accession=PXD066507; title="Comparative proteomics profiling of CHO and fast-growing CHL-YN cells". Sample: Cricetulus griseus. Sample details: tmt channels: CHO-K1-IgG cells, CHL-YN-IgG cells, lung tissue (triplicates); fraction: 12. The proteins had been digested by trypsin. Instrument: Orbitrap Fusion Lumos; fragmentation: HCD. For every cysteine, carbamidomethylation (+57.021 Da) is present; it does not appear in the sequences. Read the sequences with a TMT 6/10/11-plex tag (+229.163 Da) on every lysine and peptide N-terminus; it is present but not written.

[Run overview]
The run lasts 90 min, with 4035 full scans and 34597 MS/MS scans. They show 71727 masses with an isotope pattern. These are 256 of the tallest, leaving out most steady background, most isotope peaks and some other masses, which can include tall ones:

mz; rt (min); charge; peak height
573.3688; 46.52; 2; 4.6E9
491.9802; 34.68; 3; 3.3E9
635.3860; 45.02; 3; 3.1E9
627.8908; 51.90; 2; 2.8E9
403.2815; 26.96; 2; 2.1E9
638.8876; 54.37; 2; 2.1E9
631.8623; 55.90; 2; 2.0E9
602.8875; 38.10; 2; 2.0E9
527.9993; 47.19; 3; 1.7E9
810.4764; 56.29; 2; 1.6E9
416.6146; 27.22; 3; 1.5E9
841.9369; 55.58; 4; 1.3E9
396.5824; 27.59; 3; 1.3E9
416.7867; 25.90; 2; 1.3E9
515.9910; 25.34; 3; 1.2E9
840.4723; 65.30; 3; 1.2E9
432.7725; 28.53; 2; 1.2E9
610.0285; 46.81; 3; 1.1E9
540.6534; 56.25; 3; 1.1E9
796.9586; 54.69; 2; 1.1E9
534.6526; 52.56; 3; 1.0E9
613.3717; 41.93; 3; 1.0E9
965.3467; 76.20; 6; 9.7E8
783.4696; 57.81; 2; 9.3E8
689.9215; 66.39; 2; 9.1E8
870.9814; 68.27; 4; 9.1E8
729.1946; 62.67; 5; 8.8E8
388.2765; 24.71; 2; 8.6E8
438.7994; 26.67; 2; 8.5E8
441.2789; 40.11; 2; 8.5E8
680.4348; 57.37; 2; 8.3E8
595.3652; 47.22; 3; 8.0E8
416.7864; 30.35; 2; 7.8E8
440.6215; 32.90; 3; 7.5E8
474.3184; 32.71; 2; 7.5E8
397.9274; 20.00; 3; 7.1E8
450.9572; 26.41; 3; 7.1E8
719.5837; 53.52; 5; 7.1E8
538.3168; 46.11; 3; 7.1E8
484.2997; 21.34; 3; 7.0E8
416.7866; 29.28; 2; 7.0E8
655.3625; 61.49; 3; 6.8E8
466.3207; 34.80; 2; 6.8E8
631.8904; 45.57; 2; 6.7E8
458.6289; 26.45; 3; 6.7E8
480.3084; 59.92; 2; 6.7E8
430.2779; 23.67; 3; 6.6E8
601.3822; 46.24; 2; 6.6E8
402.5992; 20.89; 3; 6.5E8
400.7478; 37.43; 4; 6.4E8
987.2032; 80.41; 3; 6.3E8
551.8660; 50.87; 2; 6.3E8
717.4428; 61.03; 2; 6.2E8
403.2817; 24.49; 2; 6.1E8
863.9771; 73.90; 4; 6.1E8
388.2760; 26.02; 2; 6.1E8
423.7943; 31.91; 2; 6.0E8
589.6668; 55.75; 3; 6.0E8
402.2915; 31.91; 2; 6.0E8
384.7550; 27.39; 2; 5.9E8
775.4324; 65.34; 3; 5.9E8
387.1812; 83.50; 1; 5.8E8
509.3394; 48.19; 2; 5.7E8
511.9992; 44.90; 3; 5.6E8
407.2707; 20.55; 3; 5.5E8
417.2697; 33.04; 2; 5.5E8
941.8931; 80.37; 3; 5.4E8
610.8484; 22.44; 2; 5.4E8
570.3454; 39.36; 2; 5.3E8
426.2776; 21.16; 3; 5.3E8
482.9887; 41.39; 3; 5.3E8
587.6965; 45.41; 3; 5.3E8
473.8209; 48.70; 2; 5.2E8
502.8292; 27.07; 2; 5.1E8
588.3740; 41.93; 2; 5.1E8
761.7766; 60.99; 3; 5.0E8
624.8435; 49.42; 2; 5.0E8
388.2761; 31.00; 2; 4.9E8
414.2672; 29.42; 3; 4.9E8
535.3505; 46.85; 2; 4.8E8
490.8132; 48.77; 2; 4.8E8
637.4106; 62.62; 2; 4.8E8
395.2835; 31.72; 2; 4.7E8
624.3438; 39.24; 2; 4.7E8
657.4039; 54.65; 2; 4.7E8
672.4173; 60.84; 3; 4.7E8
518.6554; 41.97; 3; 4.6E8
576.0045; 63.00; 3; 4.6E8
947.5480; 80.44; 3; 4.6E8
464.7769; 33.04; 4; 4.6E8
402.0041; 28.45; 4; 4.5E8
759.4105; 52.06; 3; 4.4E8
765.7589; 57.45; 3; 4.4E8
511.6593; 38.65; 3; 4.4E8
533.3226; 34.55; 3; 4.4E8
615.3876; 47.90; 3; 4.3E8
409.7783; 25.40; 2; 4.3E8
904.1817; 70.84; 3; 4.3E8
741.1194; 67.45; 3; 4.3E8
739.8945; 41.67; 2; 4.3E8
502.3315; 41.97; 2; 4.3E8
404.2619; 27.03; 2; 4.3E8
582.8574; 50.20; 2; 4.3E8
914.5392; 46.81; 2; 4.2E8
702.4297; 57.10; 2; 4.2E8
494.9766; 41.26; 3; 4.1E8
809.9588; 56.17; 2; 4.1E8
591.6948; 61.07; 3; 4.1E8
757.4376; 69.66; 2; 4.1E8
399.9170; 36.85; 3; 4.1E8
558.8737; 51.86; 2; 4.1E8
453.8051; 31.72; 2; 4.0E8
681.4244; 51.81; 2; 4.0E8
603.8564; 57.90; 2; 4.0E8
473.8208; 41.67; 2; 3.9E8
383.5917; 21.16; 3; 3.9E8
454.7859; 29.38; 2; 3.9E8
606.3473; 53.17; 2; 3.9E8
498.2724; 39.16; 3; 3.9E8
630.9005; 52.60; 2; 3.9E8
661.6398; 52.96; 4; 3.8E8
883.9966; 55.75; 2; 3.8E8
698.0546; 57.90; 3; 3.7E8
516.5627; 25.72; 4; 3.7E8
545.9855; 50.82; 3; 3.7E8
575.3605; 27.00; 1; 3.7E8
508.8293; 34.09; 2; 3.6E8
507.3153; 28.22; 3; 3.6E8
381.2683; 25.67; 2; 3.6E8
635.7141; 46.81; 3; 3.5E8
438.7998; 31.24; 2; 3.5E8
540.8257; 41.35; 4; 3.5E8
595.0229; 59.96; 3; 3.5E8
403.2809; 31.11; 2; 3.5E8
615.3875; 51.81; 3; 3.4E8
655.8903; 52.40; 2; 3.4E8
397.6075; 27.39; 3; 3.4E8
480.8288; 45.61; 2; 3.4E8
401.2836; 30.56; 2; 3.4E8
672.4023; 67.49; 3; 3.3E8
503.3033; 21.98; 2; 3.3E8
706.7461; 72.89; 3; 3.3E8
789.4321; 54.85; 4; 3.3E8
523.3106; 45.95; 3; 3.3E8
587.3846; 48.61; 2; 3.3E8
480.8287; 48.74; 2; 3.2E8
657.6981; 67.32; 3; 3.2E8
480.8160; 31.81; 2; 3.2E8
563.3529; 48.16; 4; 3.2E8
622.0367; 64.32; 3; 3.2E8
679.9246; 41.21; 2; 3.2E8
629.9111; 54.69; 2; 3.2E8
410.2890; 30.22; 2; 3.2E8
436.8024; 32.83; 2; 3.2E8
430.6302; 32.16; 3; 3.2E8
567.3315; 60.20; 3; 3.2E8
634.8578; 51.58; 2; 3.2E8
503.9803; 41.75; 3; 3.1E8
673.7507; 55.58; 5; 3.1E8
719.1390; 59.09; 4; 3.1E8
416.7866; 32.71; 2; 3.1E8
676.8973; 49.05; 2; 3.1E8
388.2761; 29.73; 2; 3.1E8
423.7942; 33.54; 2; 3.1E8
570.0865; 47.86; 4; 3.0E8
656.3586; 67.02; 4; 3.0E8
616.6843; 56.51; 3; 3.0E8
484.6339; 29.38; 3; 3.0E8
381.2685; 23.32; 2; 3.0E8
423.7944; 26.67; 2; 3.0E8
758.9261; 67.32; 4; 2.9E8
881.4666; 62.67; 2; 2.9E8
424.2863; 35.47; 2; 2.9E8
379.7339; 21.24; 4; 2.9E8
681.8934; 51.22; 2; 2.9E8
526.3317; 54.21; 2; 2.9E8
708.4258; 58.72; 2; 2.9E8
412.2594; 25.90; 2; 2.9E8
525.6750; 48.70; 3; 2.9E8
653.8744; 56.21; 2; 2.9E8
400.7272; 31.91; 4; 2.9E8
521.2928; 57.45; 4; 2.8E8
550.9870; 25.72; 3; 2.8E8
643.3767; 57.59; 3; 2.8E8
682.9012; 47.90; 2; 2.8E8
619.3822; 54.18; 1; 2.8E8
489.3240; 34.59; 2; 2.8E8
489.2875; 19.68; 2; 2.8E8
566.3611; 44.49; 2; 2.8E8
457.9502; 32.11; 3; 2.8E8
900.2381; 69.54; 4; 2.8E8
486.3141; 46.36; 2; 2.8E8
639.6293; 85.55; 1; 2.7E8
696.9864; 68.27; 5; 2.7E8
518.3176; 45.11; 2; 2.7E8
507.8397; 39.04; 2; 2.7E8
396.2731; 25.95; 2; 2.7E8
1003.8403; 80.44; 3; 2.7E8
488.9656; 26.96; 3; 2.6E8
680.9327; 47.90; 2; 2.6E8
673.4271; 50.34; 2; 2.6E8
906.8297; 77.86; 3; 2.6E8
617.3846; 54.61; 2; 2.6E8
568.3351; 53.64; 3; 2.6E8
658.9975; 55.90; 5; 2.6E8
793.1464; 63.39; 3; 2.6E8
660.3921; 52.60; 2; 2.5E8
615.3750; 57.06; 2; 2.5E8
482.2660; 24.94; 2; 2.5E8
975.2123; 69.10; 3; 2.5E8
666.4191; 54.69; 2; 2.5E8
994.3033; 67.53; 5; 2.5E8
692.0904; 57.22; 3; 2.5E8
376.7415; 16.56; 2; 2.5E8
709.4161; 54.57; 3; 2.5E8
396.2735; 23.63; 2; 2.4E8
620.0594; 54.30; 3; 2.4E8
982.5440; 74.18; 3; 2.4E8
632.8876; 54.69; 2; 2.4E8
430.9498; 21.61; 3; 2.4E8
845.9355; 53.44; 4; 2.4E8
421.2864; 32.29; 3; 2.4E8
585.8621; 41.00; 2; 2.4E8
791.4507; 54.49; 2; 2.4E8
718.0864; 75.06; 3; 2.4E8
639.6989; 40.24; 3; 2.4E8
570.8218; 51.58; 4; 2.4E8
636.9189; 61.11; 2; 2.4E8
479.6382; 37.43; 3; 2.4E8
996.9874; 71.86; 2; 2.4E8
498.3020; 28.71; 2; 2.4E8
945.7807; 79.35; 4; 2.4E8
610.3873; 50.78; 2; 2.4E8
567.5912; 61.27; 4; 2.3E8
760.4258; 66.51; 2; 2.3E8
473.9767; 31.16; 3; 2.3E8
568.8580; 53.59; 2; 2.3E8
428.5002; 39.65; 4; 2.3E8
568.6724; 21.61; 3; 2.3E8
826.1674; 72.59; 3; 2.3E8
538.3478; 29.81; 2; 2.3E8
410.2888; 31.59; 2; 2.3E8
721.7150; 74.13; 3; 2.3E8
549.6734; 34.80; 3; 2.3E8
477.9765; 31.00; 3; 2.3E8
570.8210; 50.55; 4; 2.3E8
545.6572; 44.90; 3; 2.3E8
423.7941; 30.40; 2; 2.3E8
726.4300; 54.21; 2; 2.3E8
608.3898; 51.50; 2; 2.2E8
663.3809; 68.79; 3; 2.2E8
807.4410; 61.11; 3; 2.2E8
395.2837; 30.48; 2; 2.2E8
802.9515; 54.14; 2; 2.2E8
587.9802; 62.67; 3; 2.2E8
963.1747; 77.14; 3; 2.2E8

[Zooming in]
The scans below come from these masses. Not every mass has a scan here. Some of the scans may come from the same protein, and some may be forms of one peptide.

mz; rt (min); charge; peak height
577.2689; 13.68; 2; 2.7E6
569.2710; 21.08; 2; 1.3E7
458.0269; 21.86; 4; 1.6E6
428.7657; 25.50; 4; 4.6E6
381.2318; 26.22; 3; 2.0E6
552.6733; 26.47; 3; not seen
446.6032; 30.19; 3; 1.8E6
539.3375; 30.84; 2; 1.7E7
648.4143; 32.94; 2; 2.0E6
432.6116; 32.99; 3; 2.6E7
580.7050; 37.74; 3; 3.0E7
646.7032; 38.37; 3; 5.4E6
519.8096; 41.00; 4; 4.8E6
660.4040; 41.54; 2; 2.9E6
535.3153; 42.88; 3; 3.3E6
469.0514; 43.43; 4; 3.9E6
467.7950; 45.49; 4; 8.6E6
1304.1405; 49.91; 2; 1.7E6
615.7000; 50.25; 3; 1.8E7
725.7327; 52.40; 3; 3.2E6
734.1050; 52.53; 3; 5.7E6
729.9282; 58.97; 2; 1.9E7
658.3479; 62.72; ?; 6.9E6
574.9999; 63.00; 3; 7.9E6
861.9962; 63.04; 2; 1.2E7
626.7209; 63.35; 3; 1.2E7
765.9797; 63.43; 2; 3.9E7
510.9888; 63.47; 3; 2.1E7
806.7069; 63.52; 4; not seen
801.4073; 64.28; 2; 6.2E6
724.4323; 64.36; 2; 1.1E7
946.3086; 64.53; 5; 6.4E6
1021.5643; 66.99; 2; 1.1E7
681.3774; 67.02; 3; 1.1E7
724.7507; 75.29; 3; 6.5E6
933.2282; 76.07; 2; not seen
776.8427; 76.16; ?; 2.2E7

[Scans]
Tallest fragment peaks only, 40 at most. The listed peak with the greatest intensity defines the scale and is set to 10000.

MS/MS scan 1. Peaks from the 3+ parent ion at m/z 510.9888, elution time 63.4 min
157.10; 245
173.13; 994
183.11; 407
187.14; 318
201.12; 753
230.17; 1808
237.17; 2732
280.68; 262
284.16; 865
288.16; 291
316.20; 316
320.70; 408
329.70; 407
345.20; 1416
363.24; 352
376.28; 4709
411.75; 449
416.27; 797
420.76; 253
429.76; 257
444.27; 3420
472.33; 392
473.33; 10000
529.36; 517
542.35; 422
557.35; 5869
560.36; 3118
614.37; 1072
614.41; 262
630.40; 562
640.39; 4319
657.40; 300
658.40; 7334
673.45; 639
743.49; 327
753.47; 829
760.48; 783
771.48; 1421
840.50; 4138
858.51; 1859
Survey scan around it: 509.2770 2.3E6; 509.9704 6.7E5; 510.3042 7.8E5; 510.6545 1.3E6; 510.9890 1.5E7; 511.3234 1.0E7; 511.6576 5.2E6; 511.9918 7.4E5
Likeliest peptide: VLESLSSIPK
Match probability: 65%
Runners-up: VLESSLISPK - 10%; something else - 25%
Peak labels for the leading candidate: 473.33 = y_2; 658.40 = b_4; 376.28 = y_1; 640.39 = b_4-18; 840.50 = b_6-18; 237.17 = y_2^2; 858.51 = b_6; 230.17 = intact tag; 771.48 = b_5; 173.13 = int SL-28; 753.47 = b_5-18; 760.48 = y_5; 201.12 = int SL; 673.45 = y_4; 630.40 = a_4; 183.11 = int SL-18; 743.49 = a_5; 288.16 = int SLS

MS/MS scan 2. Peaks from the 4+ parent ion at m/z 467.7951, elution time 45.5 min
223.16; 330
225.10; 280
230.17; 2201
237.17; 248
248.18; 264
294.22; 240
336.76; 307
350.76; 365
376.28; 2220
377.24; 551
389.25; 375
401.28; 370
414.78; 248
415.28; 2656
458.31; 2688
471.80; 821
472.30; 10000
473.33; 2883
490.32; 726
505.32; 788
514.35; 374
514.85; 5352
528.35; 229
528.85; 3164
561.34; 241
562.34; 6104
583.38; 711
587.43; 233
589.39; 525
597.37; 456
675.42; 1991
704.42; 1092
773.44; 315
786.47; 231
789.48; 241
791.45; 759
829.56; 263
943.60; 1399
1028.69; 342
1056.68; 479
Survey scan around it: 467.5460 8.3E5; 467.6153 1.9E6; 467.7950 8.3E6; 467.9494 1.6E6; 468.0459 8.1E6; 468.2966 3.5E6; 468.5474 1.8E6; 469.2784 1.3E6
Likeliest peptide: KIENIHIGEK
Match probability: 99%
Runners-up: n/a
Peak labels: 472.30 = b_4^2; 562.34 = y_3; 528.85 = b_5^2; 415.28 = b_3^2; 376.28 = y_1; 230.17 = intact tag; 675.42 = y_4; 943.60 = b_4; 505.32 = y_2; 1056.68 = b_5; 597.37 = b_6^2; 350.76 = b_2^2; 1028.69 = a_5; 829.56 = b_3; 294.22 = b_1^2; 587.43 = b_1

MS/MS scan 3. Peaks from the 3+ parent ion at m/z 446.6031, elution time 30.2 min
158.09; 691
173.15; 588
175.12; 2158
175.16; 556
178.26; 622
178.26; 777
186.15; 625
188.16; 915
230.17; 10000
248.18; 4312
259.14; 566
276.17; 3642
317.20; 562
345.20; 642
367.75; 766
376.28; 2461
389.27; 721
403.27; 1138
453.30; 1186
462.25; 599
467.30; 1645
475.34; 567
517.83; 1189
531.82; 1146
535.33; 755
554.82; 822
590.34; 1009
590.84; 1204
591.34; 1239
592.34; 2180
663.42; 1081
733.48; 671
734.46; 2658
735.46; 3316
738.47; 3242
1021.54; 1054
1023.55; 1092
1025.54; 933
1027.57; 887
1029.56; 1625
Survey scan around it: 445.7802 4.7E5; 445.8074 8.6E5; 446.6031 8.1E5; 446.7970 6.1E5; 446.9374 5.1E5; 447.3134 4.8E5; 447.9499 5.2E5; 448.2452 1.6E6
Likeliest peptide: FKAQETR
Match probability: 99%
Runners-up: n/a
Peak labels: 230.17 = intact tag; 276.17 = y_2; 175.12 = y_1; 467.30 = b_4^2; 531.82 = b_5^2; 403.27 = b_3^2; 367.75 = b_2^2; 158.09 = y_1-17; 259.14 = y_2-17

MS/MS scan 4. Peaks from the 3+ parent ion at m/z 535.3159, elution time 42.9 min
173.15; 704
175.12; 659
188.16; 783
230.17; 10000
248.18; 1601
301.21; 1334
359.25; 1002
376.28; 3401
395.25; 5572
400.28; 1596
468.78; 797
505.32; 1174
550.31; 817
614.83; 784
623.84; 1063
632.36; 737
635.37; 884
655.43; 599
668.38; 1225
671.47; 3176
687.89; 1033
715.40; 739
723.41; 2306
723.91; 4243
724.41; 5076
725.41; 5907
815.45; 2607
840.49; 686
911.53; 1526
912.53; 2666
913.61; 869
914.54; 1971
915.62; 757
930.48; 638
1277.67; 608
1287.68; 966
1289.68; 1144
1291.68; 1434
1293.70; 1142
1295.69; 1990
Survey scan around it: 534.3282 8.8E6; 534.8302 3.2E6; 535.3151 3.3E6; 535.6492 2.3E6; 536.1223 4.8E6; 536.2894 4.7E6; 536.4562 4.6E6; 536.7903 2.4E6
Likeliest peptide: SKDFYEK
Match probability: 99%
Runners-up: n/a
Peak labels: 230.17 = intact tag; 395.25 = b_3^2; 376.28 = y_1; 815.45 = y_4; 668.38 = y_3; 505.32 = y_2; 635.37 = y_6-18^2; 550.31 = b_5^2; 468.78 = b_4^2; 614.83 = b_6^2; 930.48 = y_5

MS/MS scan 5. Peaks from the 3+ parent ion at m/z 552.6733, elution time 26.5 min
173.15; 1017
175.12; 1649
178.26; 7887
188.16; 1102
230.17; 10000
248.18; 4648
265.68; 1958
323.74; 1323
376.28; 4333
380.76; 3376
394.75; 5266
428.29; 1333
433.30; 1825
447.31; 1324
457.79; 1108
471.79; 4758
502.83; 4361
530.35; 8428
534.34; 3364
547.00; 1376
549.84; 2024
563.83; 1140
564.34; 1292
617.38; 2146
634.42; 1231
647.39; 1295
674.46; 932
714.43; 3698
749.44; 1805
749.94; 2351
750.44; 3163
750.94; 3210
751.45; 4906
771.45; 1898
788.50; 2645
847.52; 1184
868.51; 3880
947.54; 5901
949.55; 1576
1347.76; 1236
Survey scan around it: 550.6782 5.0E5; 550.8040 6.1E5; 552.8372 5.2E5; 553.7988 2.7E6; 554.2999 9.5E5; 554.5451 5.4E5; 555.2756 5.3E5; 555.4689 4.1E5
Likeliest peptide: SKNPGPSPGK
Match probability: 99%
Runners-up: n/a
Peak labels: 230.17 = intact tag; 530.35 = y_3; 394.75 = b_3^2; 471.79 = b_5^2; 376.28 = y_1; 868.51 = y_7; 714.43 = y_5; 788.50 = b_3; 617.38 = y_4; 265.68 = y_3^2; 771.45 = y_6; 433.30 = y_2; 547.00 = p-17^3; 564.34 = b_7^2 isotope; 563.83 = b_7^2; 674.46 = b_2

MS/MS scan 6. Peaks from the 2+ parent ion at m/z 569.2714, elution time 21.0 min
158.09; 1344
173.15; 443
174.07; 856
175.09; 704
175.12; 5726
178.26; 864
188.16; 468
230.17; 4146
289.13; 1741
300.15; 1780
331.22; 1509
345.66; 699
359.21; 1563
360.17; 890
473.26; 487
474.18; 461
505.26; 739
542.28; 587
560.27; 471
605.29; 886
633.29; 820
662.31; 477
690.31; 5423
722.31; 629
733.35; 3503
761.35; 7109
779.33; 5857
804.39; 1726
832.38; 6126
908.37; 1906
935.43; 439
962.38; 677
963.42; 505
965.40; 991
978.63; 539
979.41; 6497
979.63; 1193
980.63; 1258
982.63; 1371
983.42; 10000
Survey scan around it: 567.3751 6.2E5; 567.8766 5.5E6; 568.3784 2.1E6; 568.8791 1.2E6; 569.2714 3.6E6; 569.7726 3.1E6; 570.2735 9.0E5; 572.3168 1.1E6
Likeliest peptide: EGGCGAAMR
Match probability: 99%
Runners-up: n/a
Peak labels: 761.35 = b_6; 832.38 = b_7; 779.33 = y_8; 175.12 = y_1; 690.31 = b_5; 230.17 = intact tag; 733.35 = a_6; 289.13 = y_2-17; 804.39 = a_7; 359.21 = b_1; 331.22 = a_1; 158.09 = y_1-17; 360.17 = y_3-17; 605.29 = a_4; 633.29 = b_4; 505.26 = y_5; 722.31 = y_7; 963.42 = b_8; 473.26 = b_3; 662.31 = a_5; 560.27 = p-18^2; 935.43 = a_8

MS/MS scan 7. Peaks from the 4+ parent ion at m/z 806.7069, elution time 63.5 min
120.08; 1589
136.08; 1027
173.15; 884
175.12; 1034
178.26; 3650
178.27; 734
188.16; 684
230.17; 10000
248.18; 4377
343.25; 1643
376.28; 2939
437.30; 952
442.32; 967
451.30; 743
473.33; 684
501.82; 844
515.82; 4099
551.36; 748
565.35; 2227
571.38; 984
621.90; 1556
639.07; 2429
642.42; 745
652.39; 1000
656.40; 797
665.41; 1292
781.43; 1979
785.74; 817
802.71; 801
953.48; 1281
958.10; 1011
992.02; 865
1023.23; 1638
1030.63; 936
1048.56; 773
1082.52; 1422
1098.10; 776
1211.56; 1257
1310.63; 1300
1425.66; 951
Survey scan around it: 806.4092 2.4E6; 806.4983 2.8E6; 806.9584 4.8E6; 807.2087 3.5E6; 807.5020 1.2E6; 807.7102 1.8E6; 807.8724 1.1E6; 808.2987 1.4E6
Likeliest peptide: unassigned

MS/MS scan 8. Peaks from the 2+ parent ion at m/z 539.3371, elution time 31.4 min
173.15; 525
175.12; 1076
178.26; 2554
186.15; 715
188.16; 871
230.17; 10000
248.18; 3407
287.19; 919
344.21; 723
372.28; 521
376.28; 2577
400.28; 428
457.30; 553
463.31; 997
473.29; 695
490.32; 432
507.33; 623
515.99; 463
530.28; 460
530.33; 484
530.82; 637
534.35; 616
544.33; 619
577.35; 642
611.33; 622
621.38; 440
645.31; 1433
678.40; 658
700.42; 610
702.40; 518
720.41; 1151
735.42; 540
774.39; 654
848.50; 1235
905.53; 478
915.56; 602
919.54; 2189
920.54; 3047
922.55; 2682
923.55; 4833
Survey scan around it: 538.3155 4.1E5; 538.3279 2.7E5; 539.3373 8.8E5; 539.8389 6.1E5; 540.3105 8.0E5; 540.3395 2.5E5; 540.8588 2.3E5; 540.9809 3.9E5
Likeliest peptide: LGGSSAK
Match probability: 80%
Runners-up: something else - 20%
Peak labels: 230.17 = intact tag; 376.28 = y_1; 678.40 = y_5; 530.82 = p-17^2; 544.33 = b_4; 534.35 = y_3; 457.30 = b_3; 735.42 = y_6; 372.28 = a_2; 702.40 = b_6; 530.33 = p-18^2; 621.38 = y_4; 400.28 = b_2

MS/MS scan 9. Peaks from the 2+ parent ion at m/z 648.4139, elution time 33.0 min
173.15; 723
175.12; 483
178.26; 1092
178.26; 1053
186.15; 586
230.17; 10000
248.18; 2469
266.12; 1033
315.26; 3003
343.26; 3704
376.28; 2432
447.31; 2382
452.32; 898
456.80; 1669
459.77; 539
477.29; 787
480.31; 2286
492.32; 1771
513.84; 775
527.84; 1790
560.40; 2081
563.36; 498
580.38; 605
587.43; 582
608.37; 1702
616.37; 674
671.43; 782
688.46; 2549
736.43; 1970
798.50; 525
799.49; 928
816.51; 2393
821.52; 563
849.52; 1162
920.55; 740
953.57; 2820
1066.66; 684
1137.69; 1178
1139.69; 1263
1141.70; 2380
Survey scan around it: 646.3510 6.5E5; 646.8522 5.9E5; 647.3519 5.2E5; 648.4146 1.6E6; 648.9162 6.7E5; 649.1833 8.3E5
Likeliest peptide: IHQQLAK
Match probability: 95%
Runners-up: n/a
Peak labels: 230.17 = intact tag; 343.26 = b_1; 315.26 = a_1; 953.57 = y_6; 688.46 = y_4; 376.28 = y_1; 816.51 = y_5; 447.31 = y_2; 480.31 = b_2; 560.40 = y_3; 736.43 = b_4; 608.37 = b_3; 849.52 = b_5; 266.12 = int HQ; 799.49 = y_5-17; 452.32 = a_2; 477.29 = y_6^2; 671.43 = y_4-17; 920.55 = b_6; 580.38 = a_3; 821.52 = a_5

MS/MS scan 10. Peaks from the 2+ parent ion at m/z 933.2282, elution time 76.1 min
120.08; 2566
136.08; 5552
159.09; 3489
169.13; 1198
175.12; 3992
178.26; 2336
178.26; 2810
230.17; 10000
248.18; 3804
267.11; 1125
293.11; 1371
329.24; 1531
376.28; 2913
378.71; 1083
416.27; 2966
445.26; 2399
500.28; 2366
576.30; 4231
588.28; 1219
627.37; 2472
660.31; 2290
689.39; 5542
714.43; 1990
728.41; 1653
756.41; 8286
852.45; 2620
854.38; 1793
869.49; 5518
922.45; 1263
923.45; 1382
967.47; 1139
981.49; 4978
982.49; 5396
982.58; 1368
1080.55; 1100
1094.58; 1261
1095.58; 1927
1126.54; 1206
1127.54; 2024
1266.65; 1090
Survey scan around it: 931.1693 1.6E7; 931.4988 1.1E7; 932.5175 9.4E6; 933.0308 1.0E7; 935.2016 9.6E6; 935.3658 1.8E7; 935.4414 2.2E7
Likeliest peptide: unassigned

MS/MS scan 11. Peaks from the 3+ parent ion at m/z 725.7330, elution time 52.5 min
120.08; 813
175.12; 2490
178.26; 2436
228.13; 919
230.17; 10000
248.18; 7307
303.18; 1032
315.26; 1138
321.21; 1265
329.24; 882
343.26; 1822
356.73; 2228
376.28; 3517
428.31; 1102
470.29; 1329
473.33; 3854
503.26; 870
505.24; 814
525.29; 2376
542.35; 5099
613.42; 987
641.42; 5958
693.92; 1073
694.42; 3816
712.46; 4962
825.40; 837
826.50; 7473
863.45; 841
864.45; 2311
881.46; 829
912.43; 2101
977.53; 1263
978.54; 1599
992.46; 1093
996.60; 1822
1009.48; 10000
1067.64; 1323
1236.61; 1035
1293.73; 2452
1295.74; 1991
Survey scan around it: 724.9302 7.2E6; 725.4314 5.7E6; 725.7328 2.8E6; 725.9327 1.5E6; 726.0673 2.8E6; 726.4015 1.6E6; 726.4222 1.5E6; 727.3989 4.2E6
Likeliest peptide: VVNVANLGAVPSGQDNVHR
Match probability: 99%
Runners-up: n/a
Peak labels: 230.17 = intact tag; 1009.48 = y_9; 826.50 = b_6; 641.42 = b_4; 542.35 = b_3; 712.46 = b_5; 175.12 = y_1; 525.29 = y_4; 912.43 = y_8; 996.60 = b_8; 1067.64 = b_9; 428.31 = b_2; 992.46 = y_9-17; 1236.61 = y_12; 613.42 = a_4; 228.13 = int NL; 329.24 = b_1; 825.40 = y_7; 505.24 = y_9^2

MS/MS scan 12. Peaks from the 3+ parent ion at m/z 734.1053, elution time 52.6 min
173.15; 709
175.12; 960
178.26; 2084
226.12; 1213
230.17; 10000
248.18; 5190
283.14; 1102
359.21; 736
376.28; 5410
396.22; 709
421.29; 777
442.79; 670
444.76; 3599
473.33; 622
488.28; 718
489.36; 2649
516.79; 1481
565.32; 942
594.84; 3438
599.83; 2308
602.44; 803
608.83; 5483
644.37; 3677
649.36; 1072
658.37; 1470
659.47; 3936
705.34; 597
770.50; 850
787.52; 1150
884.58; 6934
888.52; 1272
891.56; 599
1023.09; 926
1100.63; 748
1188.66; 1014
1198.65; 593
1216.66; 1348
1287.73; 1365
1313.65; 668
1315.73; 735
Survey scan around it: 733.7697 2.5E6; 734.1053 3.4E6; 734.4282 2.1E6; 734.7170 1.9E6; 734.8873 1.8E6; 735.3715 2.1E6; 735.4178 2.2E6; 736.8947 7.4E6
Likeliest peptide: EGKDSGPSVPQGLLK at M+1
Match probability: 99%
Runners-up: n/a
Peak labels: 230.17 = intact tag; 884.58 = y_6; 608.83 = b_8^2; 376.28 = y_1; 659.47 = y_4; 444.76 = b_4^2; 489.36 = y_2; 599.83 = b_8-18^2; 516.79 = b_6^2; 658.37 = b_9^2; 1287.73 = a_9; 1216.66 = b_8; 888.52 = b_4; 226.12 = int PQ; 787.52 = y_5; 283.14 = int PQG; 649.36 = b_9-18^2; 1188.66 = a_8; 565.32 = b_7^2; 770.50 = y_5-17; 602.44 = y_3; 359.21 = b_1; 1315.73 = b_9; 488.28 = b_5^2; 396.22 = int PQGL; 442.79 = y_6^2; 1198.65 = b_8-18

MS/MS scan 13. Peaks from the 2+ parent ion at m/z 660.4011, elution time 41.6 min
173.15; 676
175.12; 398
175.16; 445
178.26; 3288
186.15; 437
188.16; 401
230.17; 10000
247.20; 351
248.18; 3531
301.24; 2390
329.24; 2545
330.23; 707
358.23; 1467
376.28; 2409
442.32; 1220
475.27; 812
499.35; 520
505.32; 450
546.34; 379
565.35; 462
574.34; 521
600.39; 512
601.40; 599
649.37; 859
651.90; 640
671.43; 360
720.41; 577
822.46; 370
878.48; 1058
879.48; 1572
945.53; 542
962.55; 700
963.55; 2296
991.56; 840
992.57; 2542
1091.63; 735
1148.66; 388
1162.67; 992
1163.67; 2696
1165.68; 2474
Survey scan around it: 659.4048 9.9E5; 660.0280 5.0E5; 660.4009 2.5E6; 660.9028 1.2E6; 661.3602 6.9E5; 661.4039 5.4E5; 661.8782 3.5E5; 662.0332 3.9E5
Likeliest peptide: VLGTAGSEK
Match probability: 99%
Runners-up: n/a
Peak labels: 230.17 = intact tag; 329.24 = b_1; 376.28 = y_1; 301.24 = a_1; 442.32 = b_2; 878.48 = y_7; 649.37 = y_4; 991.56 = y_8; 720.41 = y_5; 574.34 = y_3-18; 499.35 = b_3; 600.39 = b_4; 505.32 = y_2; 671.43 = b_5

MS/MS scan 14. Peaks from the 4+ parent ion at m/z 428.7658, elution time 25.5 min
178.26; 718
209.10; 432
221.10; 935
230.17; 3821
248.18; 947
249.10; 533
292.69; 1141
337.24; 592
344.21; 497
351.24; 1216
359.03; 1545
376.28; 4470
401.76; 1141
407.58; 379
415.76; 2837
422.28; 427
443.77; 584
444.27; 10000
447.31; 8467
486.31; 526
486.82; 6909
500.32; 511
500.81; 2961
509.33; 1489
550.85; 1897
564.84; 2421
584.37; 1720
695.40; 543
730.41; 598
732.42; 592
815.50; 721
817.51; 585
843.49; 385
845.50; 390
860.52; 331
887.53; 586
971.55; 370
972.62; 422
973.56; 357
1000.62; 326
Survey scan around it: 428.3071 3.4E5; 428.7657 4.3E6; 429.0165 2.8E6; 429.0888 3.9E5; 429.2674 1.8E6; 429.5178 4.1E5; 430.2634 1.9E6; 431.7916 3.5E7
Likeliest peptide: NKEGIQHAK
Match probability: 99%
Runners-up: n/a
Peak labels: 444.27 = b_4^2; 447.31 = y_2; 376.28 = y_1; 230.17 = intact tag; 500.81 = b_5^2; 415.76 = b_3^2; 564.84 = b_6^2; 584.37 = y_3; 351.24 = b_2^2; 292.69 = y_3^2; 887.53 = b_4; 695.40 = y_4-17; 344.21 = b_1; 209.10 = int HA; 972.62 = a_5; 1000.62 = b_5

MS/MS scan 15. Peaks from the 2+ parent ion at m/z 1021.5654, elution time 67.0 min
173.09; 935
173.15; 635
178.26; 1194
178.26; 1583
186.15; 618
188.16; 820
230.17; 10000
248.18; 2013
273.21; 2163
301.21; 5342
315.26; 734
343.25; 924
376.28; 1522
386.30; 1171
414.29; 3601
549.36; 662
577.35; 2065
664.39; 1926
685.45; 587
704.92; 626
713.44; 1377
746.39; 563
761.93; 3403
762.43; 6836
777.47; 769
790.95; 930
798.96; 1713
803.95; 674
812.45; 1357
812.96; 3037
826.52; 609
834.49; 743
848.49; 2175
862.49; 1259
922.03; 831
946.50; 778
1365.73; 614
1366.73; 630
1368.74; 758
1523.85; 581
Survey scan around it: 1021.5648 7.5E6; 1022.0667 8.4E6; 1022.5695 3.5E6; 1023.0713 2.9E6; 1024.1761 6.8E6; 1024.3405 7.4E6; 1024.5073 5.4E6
Likeliest peptide: ALYSLGSKEDTVFGP
Match probability: 99%
Runners-up: n/a
Peak labels: 230.17 = intact tag; 301.21 = b_1; 414.29 = b_2; 761.93 = b_10^2; 273.21 = a_1; 577.35 = b_3; 664.39 = b_4; 812.45 = b_11^2; 386.30 = a_2; 173.09 = y_2; 777.47 = b_5; 834.49 = b_6; 549.36 = a_3

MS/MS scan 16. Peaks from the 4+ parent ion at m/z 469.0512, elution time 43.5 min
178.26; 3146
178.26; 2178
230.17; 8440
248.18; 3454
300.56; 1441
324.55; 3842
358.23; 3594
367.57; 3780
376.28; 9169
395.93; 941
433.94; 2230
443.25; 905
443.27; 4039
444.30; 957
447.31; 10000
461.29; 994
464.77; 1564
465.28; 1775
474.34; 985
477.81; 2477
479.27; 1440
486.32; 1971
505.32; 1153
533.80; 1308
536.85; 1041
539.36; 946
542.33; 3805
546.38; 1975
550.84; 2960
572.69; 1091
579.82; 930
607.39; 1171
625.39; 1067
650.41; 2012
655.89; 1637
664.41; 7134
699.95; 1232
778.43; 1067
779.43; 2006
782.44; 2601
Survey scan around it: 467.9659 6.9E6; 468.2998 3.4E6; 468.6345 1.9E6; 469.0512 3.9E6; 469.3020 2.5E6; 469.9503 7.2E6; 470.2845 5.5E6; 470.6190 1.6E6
Likeliest peptide: KLRDEINVAK
Match probability: 99%
Runners-up: n/a
Peak labels: 447.31 = y_2; 376.28 = y_1; 230.17 = intact tag; 664.41 = b_7^2; 443.27 = b_7^3; 324.55 = b_4^3; 542.33 = b_5-17^2; 367.57 = b_5^3; 550.84 = b_5^2; 477.81 = b_4-17^2; 546.38 = y_3; 486.32 = b_4^2; 655.89 = b_7-17^2; 607.39 = b_6^2

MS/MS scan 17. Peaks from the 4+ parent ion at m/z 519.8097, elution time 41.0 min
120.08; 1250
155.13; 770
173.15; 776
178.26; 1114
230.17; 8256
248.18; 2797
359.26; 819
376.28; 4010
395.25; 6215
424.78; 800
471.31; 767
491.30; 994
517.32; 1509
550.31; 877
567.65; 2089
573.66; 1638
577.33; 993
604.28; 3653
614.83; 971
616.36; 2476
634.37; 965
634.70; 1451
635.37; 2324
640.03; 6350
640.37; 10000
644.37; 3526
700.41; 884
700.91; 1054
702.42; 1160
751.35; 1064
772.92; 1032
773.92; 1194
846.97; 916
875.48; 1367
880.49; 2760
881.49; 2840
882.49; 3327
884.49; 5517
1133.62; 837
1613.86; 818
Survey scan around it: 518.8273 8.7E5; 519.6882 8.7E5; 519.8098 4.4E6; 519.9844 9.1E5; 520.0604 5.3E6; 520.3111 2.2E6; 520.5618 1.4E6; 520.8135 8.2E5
Against scan 4, this peptide measures about 472.28 Da heavier. Shared peaks include scan 4's b_3^2, b_5^2, b_6^2 and y_1.
Likeliest peptide: SKDFYEKDK
Match probability: 99%
Runners-up: n/a
Peak labels: 230.17 = intact tag; 395.25 = b_3^2; 376.28 = y_1; 644.37 = y_6^2; 635.37 = y_6-18^2; 567.65 = b_8^3; 120.08 = imm(F); 491.30 = y_2; 614.83 = b_6^2; 550.31 = b_5^2; 424.78 = y_3^2

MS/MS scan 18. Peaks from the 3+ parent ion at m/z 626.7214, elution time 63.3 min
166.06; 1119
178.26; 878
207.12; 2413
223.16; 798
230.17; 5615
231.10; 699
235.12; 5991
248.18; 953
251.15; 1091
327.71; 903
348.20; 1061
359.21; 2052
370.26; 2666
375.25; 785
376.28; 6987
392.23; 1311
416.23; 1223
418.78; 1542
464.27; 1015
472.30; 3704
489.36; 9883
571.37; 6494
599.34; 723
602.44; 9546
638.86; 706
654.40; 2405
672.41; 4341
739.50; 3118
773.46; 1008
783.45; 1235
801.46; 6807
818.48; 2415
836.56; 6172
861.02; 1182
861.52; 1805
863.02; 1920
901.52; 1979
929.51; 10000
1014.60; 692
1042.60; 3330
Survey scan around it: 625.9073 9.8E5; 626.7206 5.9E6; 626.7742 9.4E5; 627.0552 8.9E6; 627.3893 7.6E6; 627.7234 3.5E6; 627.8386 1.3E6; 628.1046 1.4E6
Likeliest peptide: ELVTEQLPHLLK
Match probability: 99%
Runners-up: n/a
Peak labels: 929.51 = b_6; 489.36 = y_2; 602.44 = y_3; 376.28 = y_1; 801.46 = b_5; 571.37 = b_3; 836.56 = y_5; 235.12 = int PH; 230.17 = intact tag; 672.41 = b_4; 472.30 = b_2; 1042.60 = b_7; 739.50 = y_4; 370.26 = y_4^2; 207.12 = int PH-28; 654.40 = y_9^2; 359.21 = b_1; 901.52 = a_6; 418.78 = y_5^2; 783.45 = b_5-18; 251.15 = int HL; 348.20 = int LPH; 773.46 = a_5; 223.16 = int HL-28; 638.86 = b_9^2; 231.10 = int TE; 1014.60 = a_7

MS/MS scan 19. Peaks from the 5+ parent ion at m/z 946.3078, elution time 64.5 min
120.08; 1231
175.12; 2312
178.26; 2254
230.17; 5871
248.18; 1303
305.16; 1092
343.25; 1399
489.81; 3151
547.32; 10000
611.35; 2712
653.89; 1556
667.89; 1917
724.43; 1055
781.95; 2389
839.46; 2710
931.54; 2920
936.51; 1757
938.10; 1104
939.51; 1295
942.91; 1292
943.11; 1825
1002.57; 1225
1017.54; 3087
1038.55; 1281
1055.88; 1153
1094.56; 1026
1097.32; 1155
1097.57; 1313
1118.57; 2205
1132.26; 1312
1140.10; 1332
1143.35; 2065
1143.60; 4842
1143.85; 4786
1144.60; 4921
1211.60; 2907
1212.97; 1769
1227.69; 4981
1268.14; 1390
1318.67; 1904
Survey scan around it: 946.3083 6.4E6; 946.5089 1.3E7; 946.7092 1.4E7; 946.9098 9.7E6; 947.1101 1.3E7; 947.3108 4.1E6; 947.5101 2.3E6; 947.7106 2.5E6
Likeliest peptide: LYKDDQLLDDGKTLGECGFTSQTARPQAPATVGLAFR
Match probability: 99%
Runners-up: n/a
Peak labels: 547.32 = b_5^2; 230.17 = intact tag; 1227.69 = y_12; 489.81 = b_4^2; 1017.54 = y_27^3; 931.54 = y_9; 1211.60 = y_23^2; 611.35 = b_6^2; 839.46 = b_10^2; 781.95 = b_9^2; 175.12 = y_1; 1118.57 = y_21^2; 667.89 = b_7^2; 1318.67 = y_25^2; 943.11 = p-17^5 isotope; 936.51 = y_18^2; 343.25 = b_1; 1268.14 = y_24^2; 942.91 = p-17^5; 1038.55 = y_20^2; 120.08 = imm(F); 1002.57 = y_10; 1055.88 = y_28^3; 305.16 = y_2-17; 724.43 = b_8^2

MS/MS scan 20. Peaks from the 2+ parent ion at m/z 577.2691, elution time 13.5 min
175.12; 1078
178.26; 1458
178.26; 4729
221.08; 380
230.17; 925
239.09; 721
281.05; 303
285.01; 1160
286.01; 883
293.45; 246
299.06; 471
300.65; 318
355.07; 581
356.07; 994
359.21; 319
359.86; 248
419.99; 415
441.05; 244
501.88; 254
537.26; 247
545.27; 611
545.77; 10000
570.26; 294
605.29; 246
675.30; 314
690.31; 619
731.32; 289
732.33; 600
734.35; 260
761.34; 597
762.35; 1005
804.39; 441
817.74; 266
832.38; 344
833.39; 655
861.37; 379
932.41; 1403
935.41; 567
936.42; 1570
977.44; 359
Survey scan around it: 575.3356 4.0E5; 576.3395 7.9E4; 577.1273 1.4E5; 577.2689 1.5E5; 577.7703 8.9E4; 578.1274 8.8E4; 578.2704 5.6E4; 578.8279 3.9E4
Relative to scan 6, the neutral mass is about 16.00 Da heavier. Shared peaks include that scan's b_1, b_5, b_6, b_7 and y_1.
Likeliest peptide: EGGCGAAM[+15.9949]R
Match probability: 90%
Runners-up: n/a
Peak labels: 175.12 = y_1; 230.17 = intact tag; 690.31 = b_5; 545.27 = p-64^2; 761.34 = b_6; 804.39 = a_7; 832.38 = b_7; 359.21 = b_1; 731.32 = y_8-64

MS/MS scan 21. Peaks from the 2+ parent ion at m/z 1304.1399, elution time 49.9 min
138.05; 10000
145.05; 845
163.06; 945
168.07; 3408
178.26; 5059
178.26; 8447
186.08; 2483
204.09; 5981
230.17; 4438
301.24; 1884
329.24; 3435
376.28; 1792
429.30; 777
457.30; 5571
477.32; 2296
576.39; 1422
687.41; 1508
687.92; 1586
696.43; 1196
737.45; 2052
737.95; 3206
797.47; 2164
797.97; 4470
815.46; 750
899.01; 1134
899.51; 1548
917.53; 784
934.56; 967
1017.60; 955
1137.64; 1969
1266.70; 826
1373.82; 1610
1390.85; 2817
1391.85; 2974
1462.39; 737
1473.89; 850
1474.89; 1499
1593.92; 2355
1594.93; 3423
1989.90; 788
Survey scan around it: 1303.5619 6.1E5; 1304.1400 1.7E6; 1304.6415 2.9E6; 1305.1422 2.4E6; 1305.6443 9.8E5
Likeliest peptide: VQPFN[+1216.4229]VTK
Match probability: 90%
Runners-up: n/a
Peak labels: 138.05 = HexNAc fragment oxonium; 204.09 = HexNAc oxonium; 457.30 = b_2; 230.17 = intact tag; 329.24 = b_1; 1594.93 = Y1 isotope; 168.07 = HexNAc-2H2O oxonium; 1391.85 = Y0 isotope; 1390.85 = Y0; 186.08 = HexNAc-H2O oxonium; 1593.92 = Y1; 477.32 = y_2; 301.24 = a_1; 376.28 = y_1; 899.51 = Y2^2 isotope; 576.39 = y_3; 899.01 = Y2^2; 934.56 = y_6; 917.53 = y_6-17; 429.30 = a_2; 815.46 = b_5

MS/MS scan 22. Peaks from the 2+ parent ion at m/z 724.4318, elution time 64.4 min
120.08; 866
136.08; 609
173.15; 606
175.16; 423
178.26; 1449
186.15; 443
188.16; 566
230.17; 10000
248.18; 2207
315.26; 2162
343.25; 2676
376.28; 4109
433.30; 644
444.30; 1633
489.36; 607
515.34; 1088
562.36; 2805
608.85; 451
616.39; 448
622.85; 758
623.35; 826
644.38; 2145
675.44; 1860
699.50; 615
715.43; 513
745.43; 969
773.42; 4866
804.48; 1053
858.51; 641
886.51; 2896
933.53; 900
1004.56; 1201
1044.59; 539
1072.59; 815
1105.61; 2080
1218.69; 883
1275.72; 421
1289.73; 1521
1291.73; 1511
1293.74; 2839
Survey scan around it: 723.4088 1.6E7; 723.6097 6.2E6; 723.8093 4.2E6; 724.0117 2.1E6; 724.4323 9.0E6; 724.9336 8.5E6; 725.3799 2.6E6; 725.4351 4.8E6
Likeliest peptide: LTAEELWK
Match probability: 99%
Runners-up: n/a
Peak labels: 230.17 = intact tag; 773.42 = b_5; 376.28 = y_1; 886.51 = b_6; 562.36 = y_2; 343.25 = b_1; 315.26 = a_1; 644.38 = b_4; 1105.61 = y_7; 675.44 = y_3; 444.30 = b_2; 1004.56 = y_6; 515.34 = b_3; 804.48 = y_4; 745.43 = a_5; 933.53 = y_5; 1072.59 = b_7; 858.51 = a_6; 1044.59 = a_7; 715.43 = p-18^2; 616.39 = a_4

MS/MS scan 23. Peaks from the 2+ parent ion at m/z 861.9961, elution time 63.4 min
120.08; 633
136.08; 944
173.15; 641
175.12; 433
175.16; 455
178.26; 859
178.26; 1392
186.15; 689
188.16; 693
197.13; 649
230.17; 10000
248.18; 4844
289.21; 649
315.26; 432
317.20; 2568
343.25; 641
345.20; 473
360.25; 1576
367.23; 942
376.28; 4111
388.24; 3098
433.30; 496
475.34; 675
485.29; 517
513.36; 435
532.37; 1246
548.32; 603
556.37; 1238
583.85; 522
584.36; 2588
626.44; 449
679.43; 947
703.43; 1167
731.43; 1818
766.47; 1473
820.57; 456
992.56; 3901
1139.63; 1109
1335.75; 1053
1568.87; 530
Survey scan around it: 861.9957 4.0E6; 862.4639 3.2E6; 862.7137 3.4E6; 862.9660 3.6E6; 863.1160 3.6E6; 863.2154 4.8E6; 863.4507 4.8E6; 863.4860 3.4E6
Likeliest peptide: SAPVFPESFGVK
Match probability: 99%
Runners-up: n/a
Peak labels: 230.17 = intact tag; 376.28 = y_1; 992.56 = y_7; 388.24 = b_2; 584.36 = b_4; 317.20 = b_1; 731.43 = b_5; 360.25 = a_2; 766.47 = y_5; 532.37 = y_3; 556.37 = a_4; 703.43 = a_5; 1139.63 = y_8; 1335.75 = y_10; 679.43 = y_4; 475.34 = y_2; 197.13 = int PV; 289.21 = a_1; 120.08 = imm(F); 485.29 = b_3

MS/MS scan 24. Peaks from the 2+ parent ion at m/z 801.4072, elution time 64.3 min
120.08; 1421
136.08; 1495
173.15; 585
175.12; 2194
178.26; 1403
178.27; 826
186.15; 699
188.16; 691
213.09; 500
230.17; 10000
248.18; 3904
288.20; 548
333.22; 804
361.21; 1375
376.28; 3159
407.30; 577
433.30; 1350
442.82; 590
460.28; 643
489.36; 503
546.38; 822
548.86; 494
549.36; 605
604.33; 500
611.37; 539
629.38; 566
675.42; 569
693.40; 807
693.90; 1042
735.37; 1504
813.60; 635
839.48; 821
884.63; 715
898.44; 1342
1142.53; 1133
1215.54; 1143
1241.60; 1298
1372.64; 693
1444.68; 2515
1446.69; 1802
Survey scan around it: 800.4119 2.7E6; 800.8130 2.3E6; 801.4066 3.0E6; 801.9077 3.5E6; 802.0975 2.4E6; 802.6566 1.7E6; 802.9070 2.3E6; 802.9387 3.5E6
Likeliest peptide: MVSGMYMGELVR
Match probability: 99%
Runners-up: n/a
Peak labels: 230.17 = intact tag; 175.12 = y_1; 735.37 = b_5; 136.08 = imm(Y); 361.21 = b_1; 898.44 = b_6; 1241.60 = y_11; 1215.54 = b_9; 1142.53 = y_10; 333.22 = a_1; 460.28 = b_2; 604.33 = b_4

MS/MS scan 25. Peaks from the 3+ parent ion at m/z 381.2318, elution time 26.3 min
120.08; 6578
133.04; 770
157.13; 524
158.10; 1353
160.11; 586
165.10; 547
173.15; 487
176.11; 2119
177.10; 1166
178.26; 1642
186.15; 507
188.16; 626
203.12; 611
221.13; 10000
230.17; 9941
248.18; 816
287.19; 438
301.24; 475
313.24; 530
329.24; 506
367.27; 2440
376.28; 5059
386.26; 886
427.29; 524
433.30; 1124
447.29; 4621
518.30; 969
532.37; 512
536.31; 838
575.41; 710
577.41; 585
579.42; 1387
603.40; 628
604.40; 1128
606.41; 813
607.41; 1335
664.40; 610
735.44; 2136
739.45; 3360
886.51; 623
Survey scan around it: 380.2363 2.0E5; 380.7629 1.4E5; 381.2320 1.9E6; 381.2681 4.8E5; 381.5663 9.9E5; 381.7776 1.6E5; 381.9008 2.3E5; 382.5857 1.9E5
Likeliest peptide: no reliable match

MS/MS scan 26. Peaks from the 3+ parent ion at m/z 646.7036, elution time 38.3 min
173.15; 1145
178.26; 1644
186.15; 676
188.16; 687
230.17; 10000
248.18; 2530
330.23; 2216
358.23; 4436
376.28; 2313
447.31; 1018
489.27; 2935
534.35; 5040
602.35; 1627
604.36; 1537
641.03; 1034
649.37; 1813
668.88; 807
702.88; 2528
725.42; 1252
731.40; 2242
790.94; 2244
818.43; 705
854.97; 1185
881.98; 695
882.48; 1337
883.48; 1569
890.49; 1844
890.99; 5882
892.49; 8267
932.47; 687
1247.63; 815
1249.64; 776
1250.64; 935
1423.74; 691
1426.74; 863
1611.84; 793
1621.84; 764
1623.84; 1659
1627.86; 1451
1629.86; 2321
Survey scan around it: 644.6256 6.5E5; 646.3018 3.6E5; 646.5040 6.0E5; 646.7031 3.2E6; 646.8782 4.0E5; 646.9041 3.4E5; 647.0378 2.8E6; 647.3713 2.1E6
Likeliest peptide: QMLESNKDSAK
Match probability: 99%
Runners-up: n/a
Peak labels: 230.17 = intact tag; 534.35 = y_3; 358.23 = b_1; 489.27 = b_2; 702.88 = b_8^2; 376.28 = y_1; 790.94 = y_10^2; 731.40 = b_4; 330.23 = a_1; 649.37 = y_4; 602.35 = b_3; 604.36 = y_7^2; 725.42 = y_9^2; 641.03 = p-17^3; 447.31 = y_2; 668.88 = y_8^2; 818.43 = b_5; 932.47 = b_6

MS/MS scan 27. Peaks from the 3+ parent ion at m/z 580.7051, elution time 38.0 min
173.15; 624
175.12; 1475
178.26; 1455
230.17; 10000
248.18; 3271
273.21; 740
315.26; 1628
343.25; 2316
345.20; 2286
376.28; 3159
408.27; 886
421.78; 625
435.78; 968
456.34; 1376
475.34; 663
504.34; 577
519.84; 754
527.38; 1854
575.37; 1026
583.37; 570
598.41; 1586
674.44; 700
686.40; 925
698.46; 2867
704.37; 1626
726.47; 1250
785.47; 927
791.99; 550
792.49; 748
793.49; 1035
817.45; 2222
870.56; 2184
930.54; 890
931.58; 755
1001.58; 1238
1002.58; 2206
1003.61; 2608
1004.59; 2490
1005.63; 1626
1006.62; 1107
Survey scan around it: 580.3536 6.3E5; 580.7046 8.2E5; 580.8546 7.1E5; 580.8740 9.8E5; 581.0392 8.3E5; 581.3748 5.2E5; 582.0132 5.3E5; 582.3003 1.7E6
Likeliest peptide: DPAKPVVAQK
Match probability: 99%
Runners-up: n/a
Peak labels: 230.17 = intact tag; 376.28 = y_1; 698.46 = y_9^2; 345.20 = b_1; 870.56 = p^2; 575.37 = y_3; 435.78 = b_4^2; 674.44 = y_4; 504.34 = y_2; 583.37 = b_7^2
Likely also present: LIAAQTGTR, charge 2, m/z 580.35; its peaks: 175.12 = y_1; 456.34 = b_2; 527.38 = b_3; 598.41 = b_4; 704.37 = y_7; 726.47 = b_5; 817.45 = y_8

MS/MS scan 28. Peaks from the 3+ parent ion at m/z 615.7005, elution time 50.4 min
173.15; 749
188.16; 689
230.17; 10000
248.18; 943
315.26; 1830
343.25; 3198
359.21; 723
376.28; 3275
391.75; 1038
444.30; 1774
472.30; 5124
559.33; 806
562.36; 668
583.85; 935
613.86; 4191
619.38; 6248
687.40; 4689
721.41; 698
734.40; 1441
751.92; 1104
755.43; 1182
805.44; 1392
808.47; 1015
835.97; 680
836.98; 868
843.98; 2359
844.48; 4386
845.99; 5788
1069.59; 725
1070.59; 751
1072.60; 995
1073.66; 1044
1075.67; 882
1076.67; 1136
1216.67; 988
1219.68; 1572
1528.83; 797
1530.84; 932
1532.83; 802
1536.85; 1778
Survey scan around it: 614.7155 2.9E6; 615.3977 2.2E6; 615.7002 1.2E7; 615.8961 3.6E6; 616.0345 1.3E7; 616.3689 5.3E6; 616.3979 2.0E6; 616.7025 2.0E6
Likeliest peptide: LEPNKADGWK
Match probability: 99%
Runners-up: n/a
Peak labels: 230.17 = intact tag; 619.38 = y_3; 472.30 = b_2; 687.40 = y_8^2; 613.86 = b_7^2; 376.28 = y_1; 343.25 = b_1; 315.26 = a_1; 444.30 = a_2; 734.40 = y_4; 805.44 = y_5; 755.43 = int PNKAD; 751.92 = y_9^2; 562.36 = y_2

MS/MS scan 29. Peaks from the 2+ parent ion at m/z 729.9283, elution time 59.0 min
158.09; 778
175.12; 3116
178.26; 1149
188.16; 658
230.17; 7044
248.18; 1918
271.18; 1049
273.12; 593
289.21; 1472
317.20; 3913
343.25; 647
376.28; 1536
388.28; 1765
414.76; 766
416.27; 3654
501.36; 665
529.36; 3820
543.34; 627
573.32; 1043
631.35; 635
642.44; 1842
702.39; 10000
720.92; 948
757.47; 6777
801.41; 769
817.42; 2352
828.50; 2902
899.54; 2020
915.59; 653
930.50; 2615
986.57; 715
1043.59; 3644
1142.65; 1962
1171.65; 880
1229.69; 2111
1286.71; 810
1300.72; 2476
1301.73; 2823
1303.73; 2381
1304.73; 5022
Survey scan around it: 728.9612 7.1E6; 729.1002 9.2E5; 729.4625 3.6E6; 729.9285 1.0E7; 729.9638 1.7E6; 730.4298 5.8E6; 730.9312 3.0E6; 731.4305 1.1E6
Likeliest peptide: SVLLDAASGQLR
Match probability: 99%
Runners-up: n/a
Peak labels: 702.39 = y_7; 230.17 = intact tag; 757.47 = b_5; 317.20 = b_1; 529.36 = b_3; 416.27 = b_2; 1043.59 = b_9; 175.12 = y_1; 828.50 = b_6; 930.50 = y_9; 817.42 = y_8; 899.54 = b_7; 1142.65 = y_11; 642.44 = b_4; 388.28 = a_2; 289.21 = a_1; 271.18 = y_2-17; 720.92 = p-18^2; 1171.65 = b_10; 158.09 = y_1-17; 986.57 = b_8; 501.36 = a_3; 631.35 = y_6; 273.12 = int SGQ

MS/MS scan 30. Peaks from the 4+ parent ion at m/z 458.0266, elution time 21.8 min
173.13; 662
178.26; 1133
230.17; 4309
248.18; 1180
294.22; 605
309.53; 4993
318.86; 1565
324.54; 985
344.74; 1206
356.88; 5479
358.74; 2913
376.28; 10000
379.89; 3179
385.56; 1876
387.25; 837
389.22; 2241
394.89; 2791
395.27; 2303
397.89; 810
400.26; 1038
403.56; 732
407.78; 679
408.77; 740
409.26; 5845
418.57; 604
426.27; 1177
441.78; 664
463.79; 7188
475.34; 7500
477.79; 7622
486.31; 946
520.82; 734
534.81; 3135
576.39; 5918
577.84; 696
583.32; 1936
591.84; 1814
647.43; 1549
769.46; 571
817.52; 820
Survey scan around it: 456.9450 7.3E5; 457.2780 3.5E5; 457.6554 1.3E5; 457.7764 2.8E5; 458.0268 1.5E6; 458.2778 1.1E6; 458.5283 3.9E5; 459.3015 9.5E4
Likeliest peptide: KETHNNATVK
Match probability: 99%
Runners-up: n/a
Peak labels: 376.28 = y_1; 477.79 = b_4^2; 475.34 = y_2; 576.39 = y_3; 409.26 = b_3^2; 356.88 = b_5^3; 230.17 = intact tag; 534.81 = b_5^2; 358.74 = b_2^2; 394.89 = b_6^3; 583.32 = b_6-17^2; 591.84 = b_6^2; 318.86 = b_4^3; 647.43 = y_4; 400.26 = b_3-18^2; 817.52 = b_3; 294.22 = b_1^2; 418.57 = b_7^3

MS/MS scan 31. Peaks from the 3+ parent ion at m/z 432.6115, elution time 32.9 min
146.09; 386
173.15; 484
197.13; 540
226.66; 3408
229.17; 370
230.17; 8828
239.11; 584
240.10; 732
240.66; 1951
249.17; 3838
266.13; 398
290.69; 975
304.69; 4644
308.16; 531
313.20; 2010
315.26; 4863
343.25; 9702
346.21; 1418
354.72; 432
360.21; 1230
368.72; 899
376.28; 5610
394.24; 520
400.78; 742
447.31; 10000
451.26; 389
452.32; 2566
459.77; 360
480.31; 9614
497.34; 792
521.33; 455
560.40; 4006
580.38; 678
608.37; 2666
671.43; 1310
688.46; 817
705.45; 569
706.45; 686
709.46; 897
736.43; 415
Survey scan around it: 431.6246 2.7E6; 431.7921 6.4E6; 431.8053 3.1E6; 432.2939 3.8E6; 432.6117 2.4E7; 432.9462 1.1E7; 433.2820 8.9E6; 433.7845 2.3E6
The same neutral mass as scan 9, in a different charge state and at about the same time. Recurring here: scan 9's b_1, b_2, b_3, b_4, y_1, y_2, y_3 and y_4.
Likeliest peptide: IHQQLAK
Match probability: 95%
Runners-up: n/a
Peak labels: 447.31 = y_2; 343.25 = b_1; 480.31 = b_2; 230.17 = intact tag; 376.28 = y_1; 315.26 = a_1; 304.69 = b_3^2; 560.40 = y_3; 608.37 = b_3; 452.32 = a_2; 240.66 = b_2^2; 671.43 = y_4-17; 360.21 = b_4-17^2; 368.72 = b_4^2; 688.46 = y_4; 580.38 = a_3; 736.43 = b_4; 266.13 = int HQ

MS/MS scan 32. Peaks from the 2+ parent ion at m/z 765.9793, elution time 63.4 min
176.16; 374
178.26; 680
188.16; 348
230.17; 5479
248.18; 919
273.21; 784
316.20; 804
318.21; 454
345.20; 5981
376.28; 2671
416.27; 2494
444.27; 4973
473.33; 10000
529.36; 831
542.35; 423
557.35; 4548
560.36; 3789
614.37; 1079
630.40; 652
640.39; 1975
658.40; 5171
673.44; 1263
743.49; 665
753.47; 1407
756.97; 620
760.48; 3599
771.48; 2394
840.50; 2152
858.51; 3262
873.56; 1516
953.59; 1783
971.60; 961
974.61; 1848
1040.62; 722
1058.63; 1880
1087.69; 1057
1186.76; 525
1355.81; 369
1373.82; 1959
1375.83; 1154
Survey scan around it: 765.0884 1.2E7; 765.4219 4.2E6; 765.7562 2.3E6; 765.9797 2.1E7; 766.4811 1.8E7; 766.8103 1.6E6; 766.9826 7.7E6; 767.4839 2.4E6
Likeliest peptide: VLESSLISPK
Match probability: 45%
Runners-up: VLESLSSIPK - 30%; something else - 25%
Peak labels for the leading candidate: 473.33 = y_2; 230.17 = intact tag; 658.40 = b_4; 560.36 = y_3; 858.51 = b_6; 376.28 = y_1; 840.50 = b_6-18; 640.39 = b_4-18; 1058.63 = b_8; 953.59 = b_7-18; 873.56 = y_6; 673.44 = y_4; 971.60 = b_7; 1040.62 = b_8-18; 630.40 = a_4; 756.97 = p-18^2; 542.35 = y_3-18

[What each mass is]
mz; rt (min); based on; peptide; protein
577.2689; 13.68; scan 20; EGGCGAAM[+15.9949]R; Adprh
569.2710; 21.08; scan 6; EGGCGAAMR; Adprh
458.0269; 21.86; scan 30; KETHNNATVK; hexokinase (G3H6T5)
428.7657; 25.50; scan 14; NKEGIQHAK; hexokinase (G3H6T5)
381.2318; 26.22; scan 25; no label; -
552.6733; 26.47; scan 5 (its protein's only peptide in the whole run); SKNPGPSPGK; Transcriptional regulator ATRX (A0A061HUQ5) (rests on one peptide)
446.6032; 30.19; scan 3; FKAQETR; Cisd3
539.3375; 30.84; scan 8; LGGSSAK (uncertain); -
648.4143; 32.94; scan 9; IHQQLAK; Adprh
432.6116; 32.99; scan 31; IHQQLAK; Adprh
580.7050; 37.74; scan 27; DPAKPVVAQK; Cisd3
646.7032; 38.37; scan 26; QMLESNKDSAK; Ap3b1
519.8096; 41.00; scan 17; SKDFYEKDK; Ndufaf2
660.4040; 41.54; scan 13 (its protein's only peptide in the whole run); VLGTAGSEK; Cryz (rests on one peptide)
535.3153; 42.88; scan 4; SKDFYEK; Ndufaf2
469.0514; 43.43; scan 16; KLRDEINVAK; Stromal interaction molecule 1 (A0A8C2QMI8)
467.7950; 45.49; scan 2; KIENIHIGEK; Ap3b1
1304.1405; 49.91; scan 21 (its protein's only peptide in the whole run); VQPFN[+1216.4229]VTK; LAMP2 (rests on one peptide)
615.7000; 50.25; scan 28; LEPNKADGWK; Adprh
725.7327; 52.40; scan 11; VVNVANLGAVPSGQDNVHR; Ap3b1
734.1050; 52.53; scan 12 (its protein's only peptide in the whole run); EGKDSGPSVPQGLLK at M+1; Leucine-rich repeat-containing protein 40 (A0A061IMK9) (rests on one peptide)
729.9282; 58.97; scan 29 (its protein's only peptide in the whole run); SVLLDAASGQLR; Plbd2 (rests on one peptide)
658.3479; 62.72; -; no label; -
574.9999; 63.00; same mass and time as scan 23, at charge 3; SAPVFPESFGVK; Adprh
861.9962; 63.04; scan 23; SAPVFPESFGVK; Adprh
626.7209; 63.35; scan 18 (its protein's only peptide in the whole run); ELVTEQLPHLLK; Protein S100-A13 (A0A061IR84) (rests on one peptide)
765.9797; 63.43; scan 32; VLESSLISPK (only a guess); -
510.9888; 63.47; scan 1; VLESLSSIPK (uncertain); -
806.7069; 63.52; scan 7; no label; -
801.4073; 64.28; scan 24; MVSGMYMGELVR; hexokinase (G3H6T5)
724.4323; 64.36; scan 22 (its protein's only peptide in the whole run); LTAEELWK; Mrps5 (rests on one peptide)
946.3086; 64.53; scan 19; LYKDDQLLDDGKTLGECGFTSQTARPQAPATVGLAFR; Elongin-B (G3IFA9)
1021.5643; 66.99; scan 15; ALYSLGSKEDTVFGP; Adprh
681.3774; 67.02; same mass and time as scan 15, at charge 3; ALYSLGSKEDTVFGP; Adprh
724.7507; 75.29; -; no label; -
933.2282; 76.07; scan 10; no label; -
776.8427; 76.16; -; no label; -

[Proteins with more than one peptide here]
- Scans 2, 11 and 26: 3 peptides of AP-3 complex subunit beta (Ap3b1, G3H316). These scans cover residues 49-59, 910-919 and 1023-1041 of its 1091 residues.
- Scans 3 and 27: 2 peptides of CDGSH iron sulfur domain 3 (Cisd3, G3H5V7). These scans cover residues 45-54 and 97-103 of its 137 residues.
- Scans 4 and 17: 2 peptides of Mimitin, mitochondrial (Ndufaf2, G3GV17). These scans cover residues 102-110 of its 168 residues.
- Scans 6, 9, 15, 20, 23, 28 and 31: 5 peptides of ADP-ribosylhydrolase ARH1 (Adprh, A0A3L7HTA8). These scans cover residues 38-44, 115-124, 131-139, 246-257 and 348-362 of its 362 residues.
- Scans 14, 24 and 30: 3 peptides of hexokinase (I79_006054, G3H6T5). These scans cover residues 296-307, 345-353 and 501-510 of its 917 residues.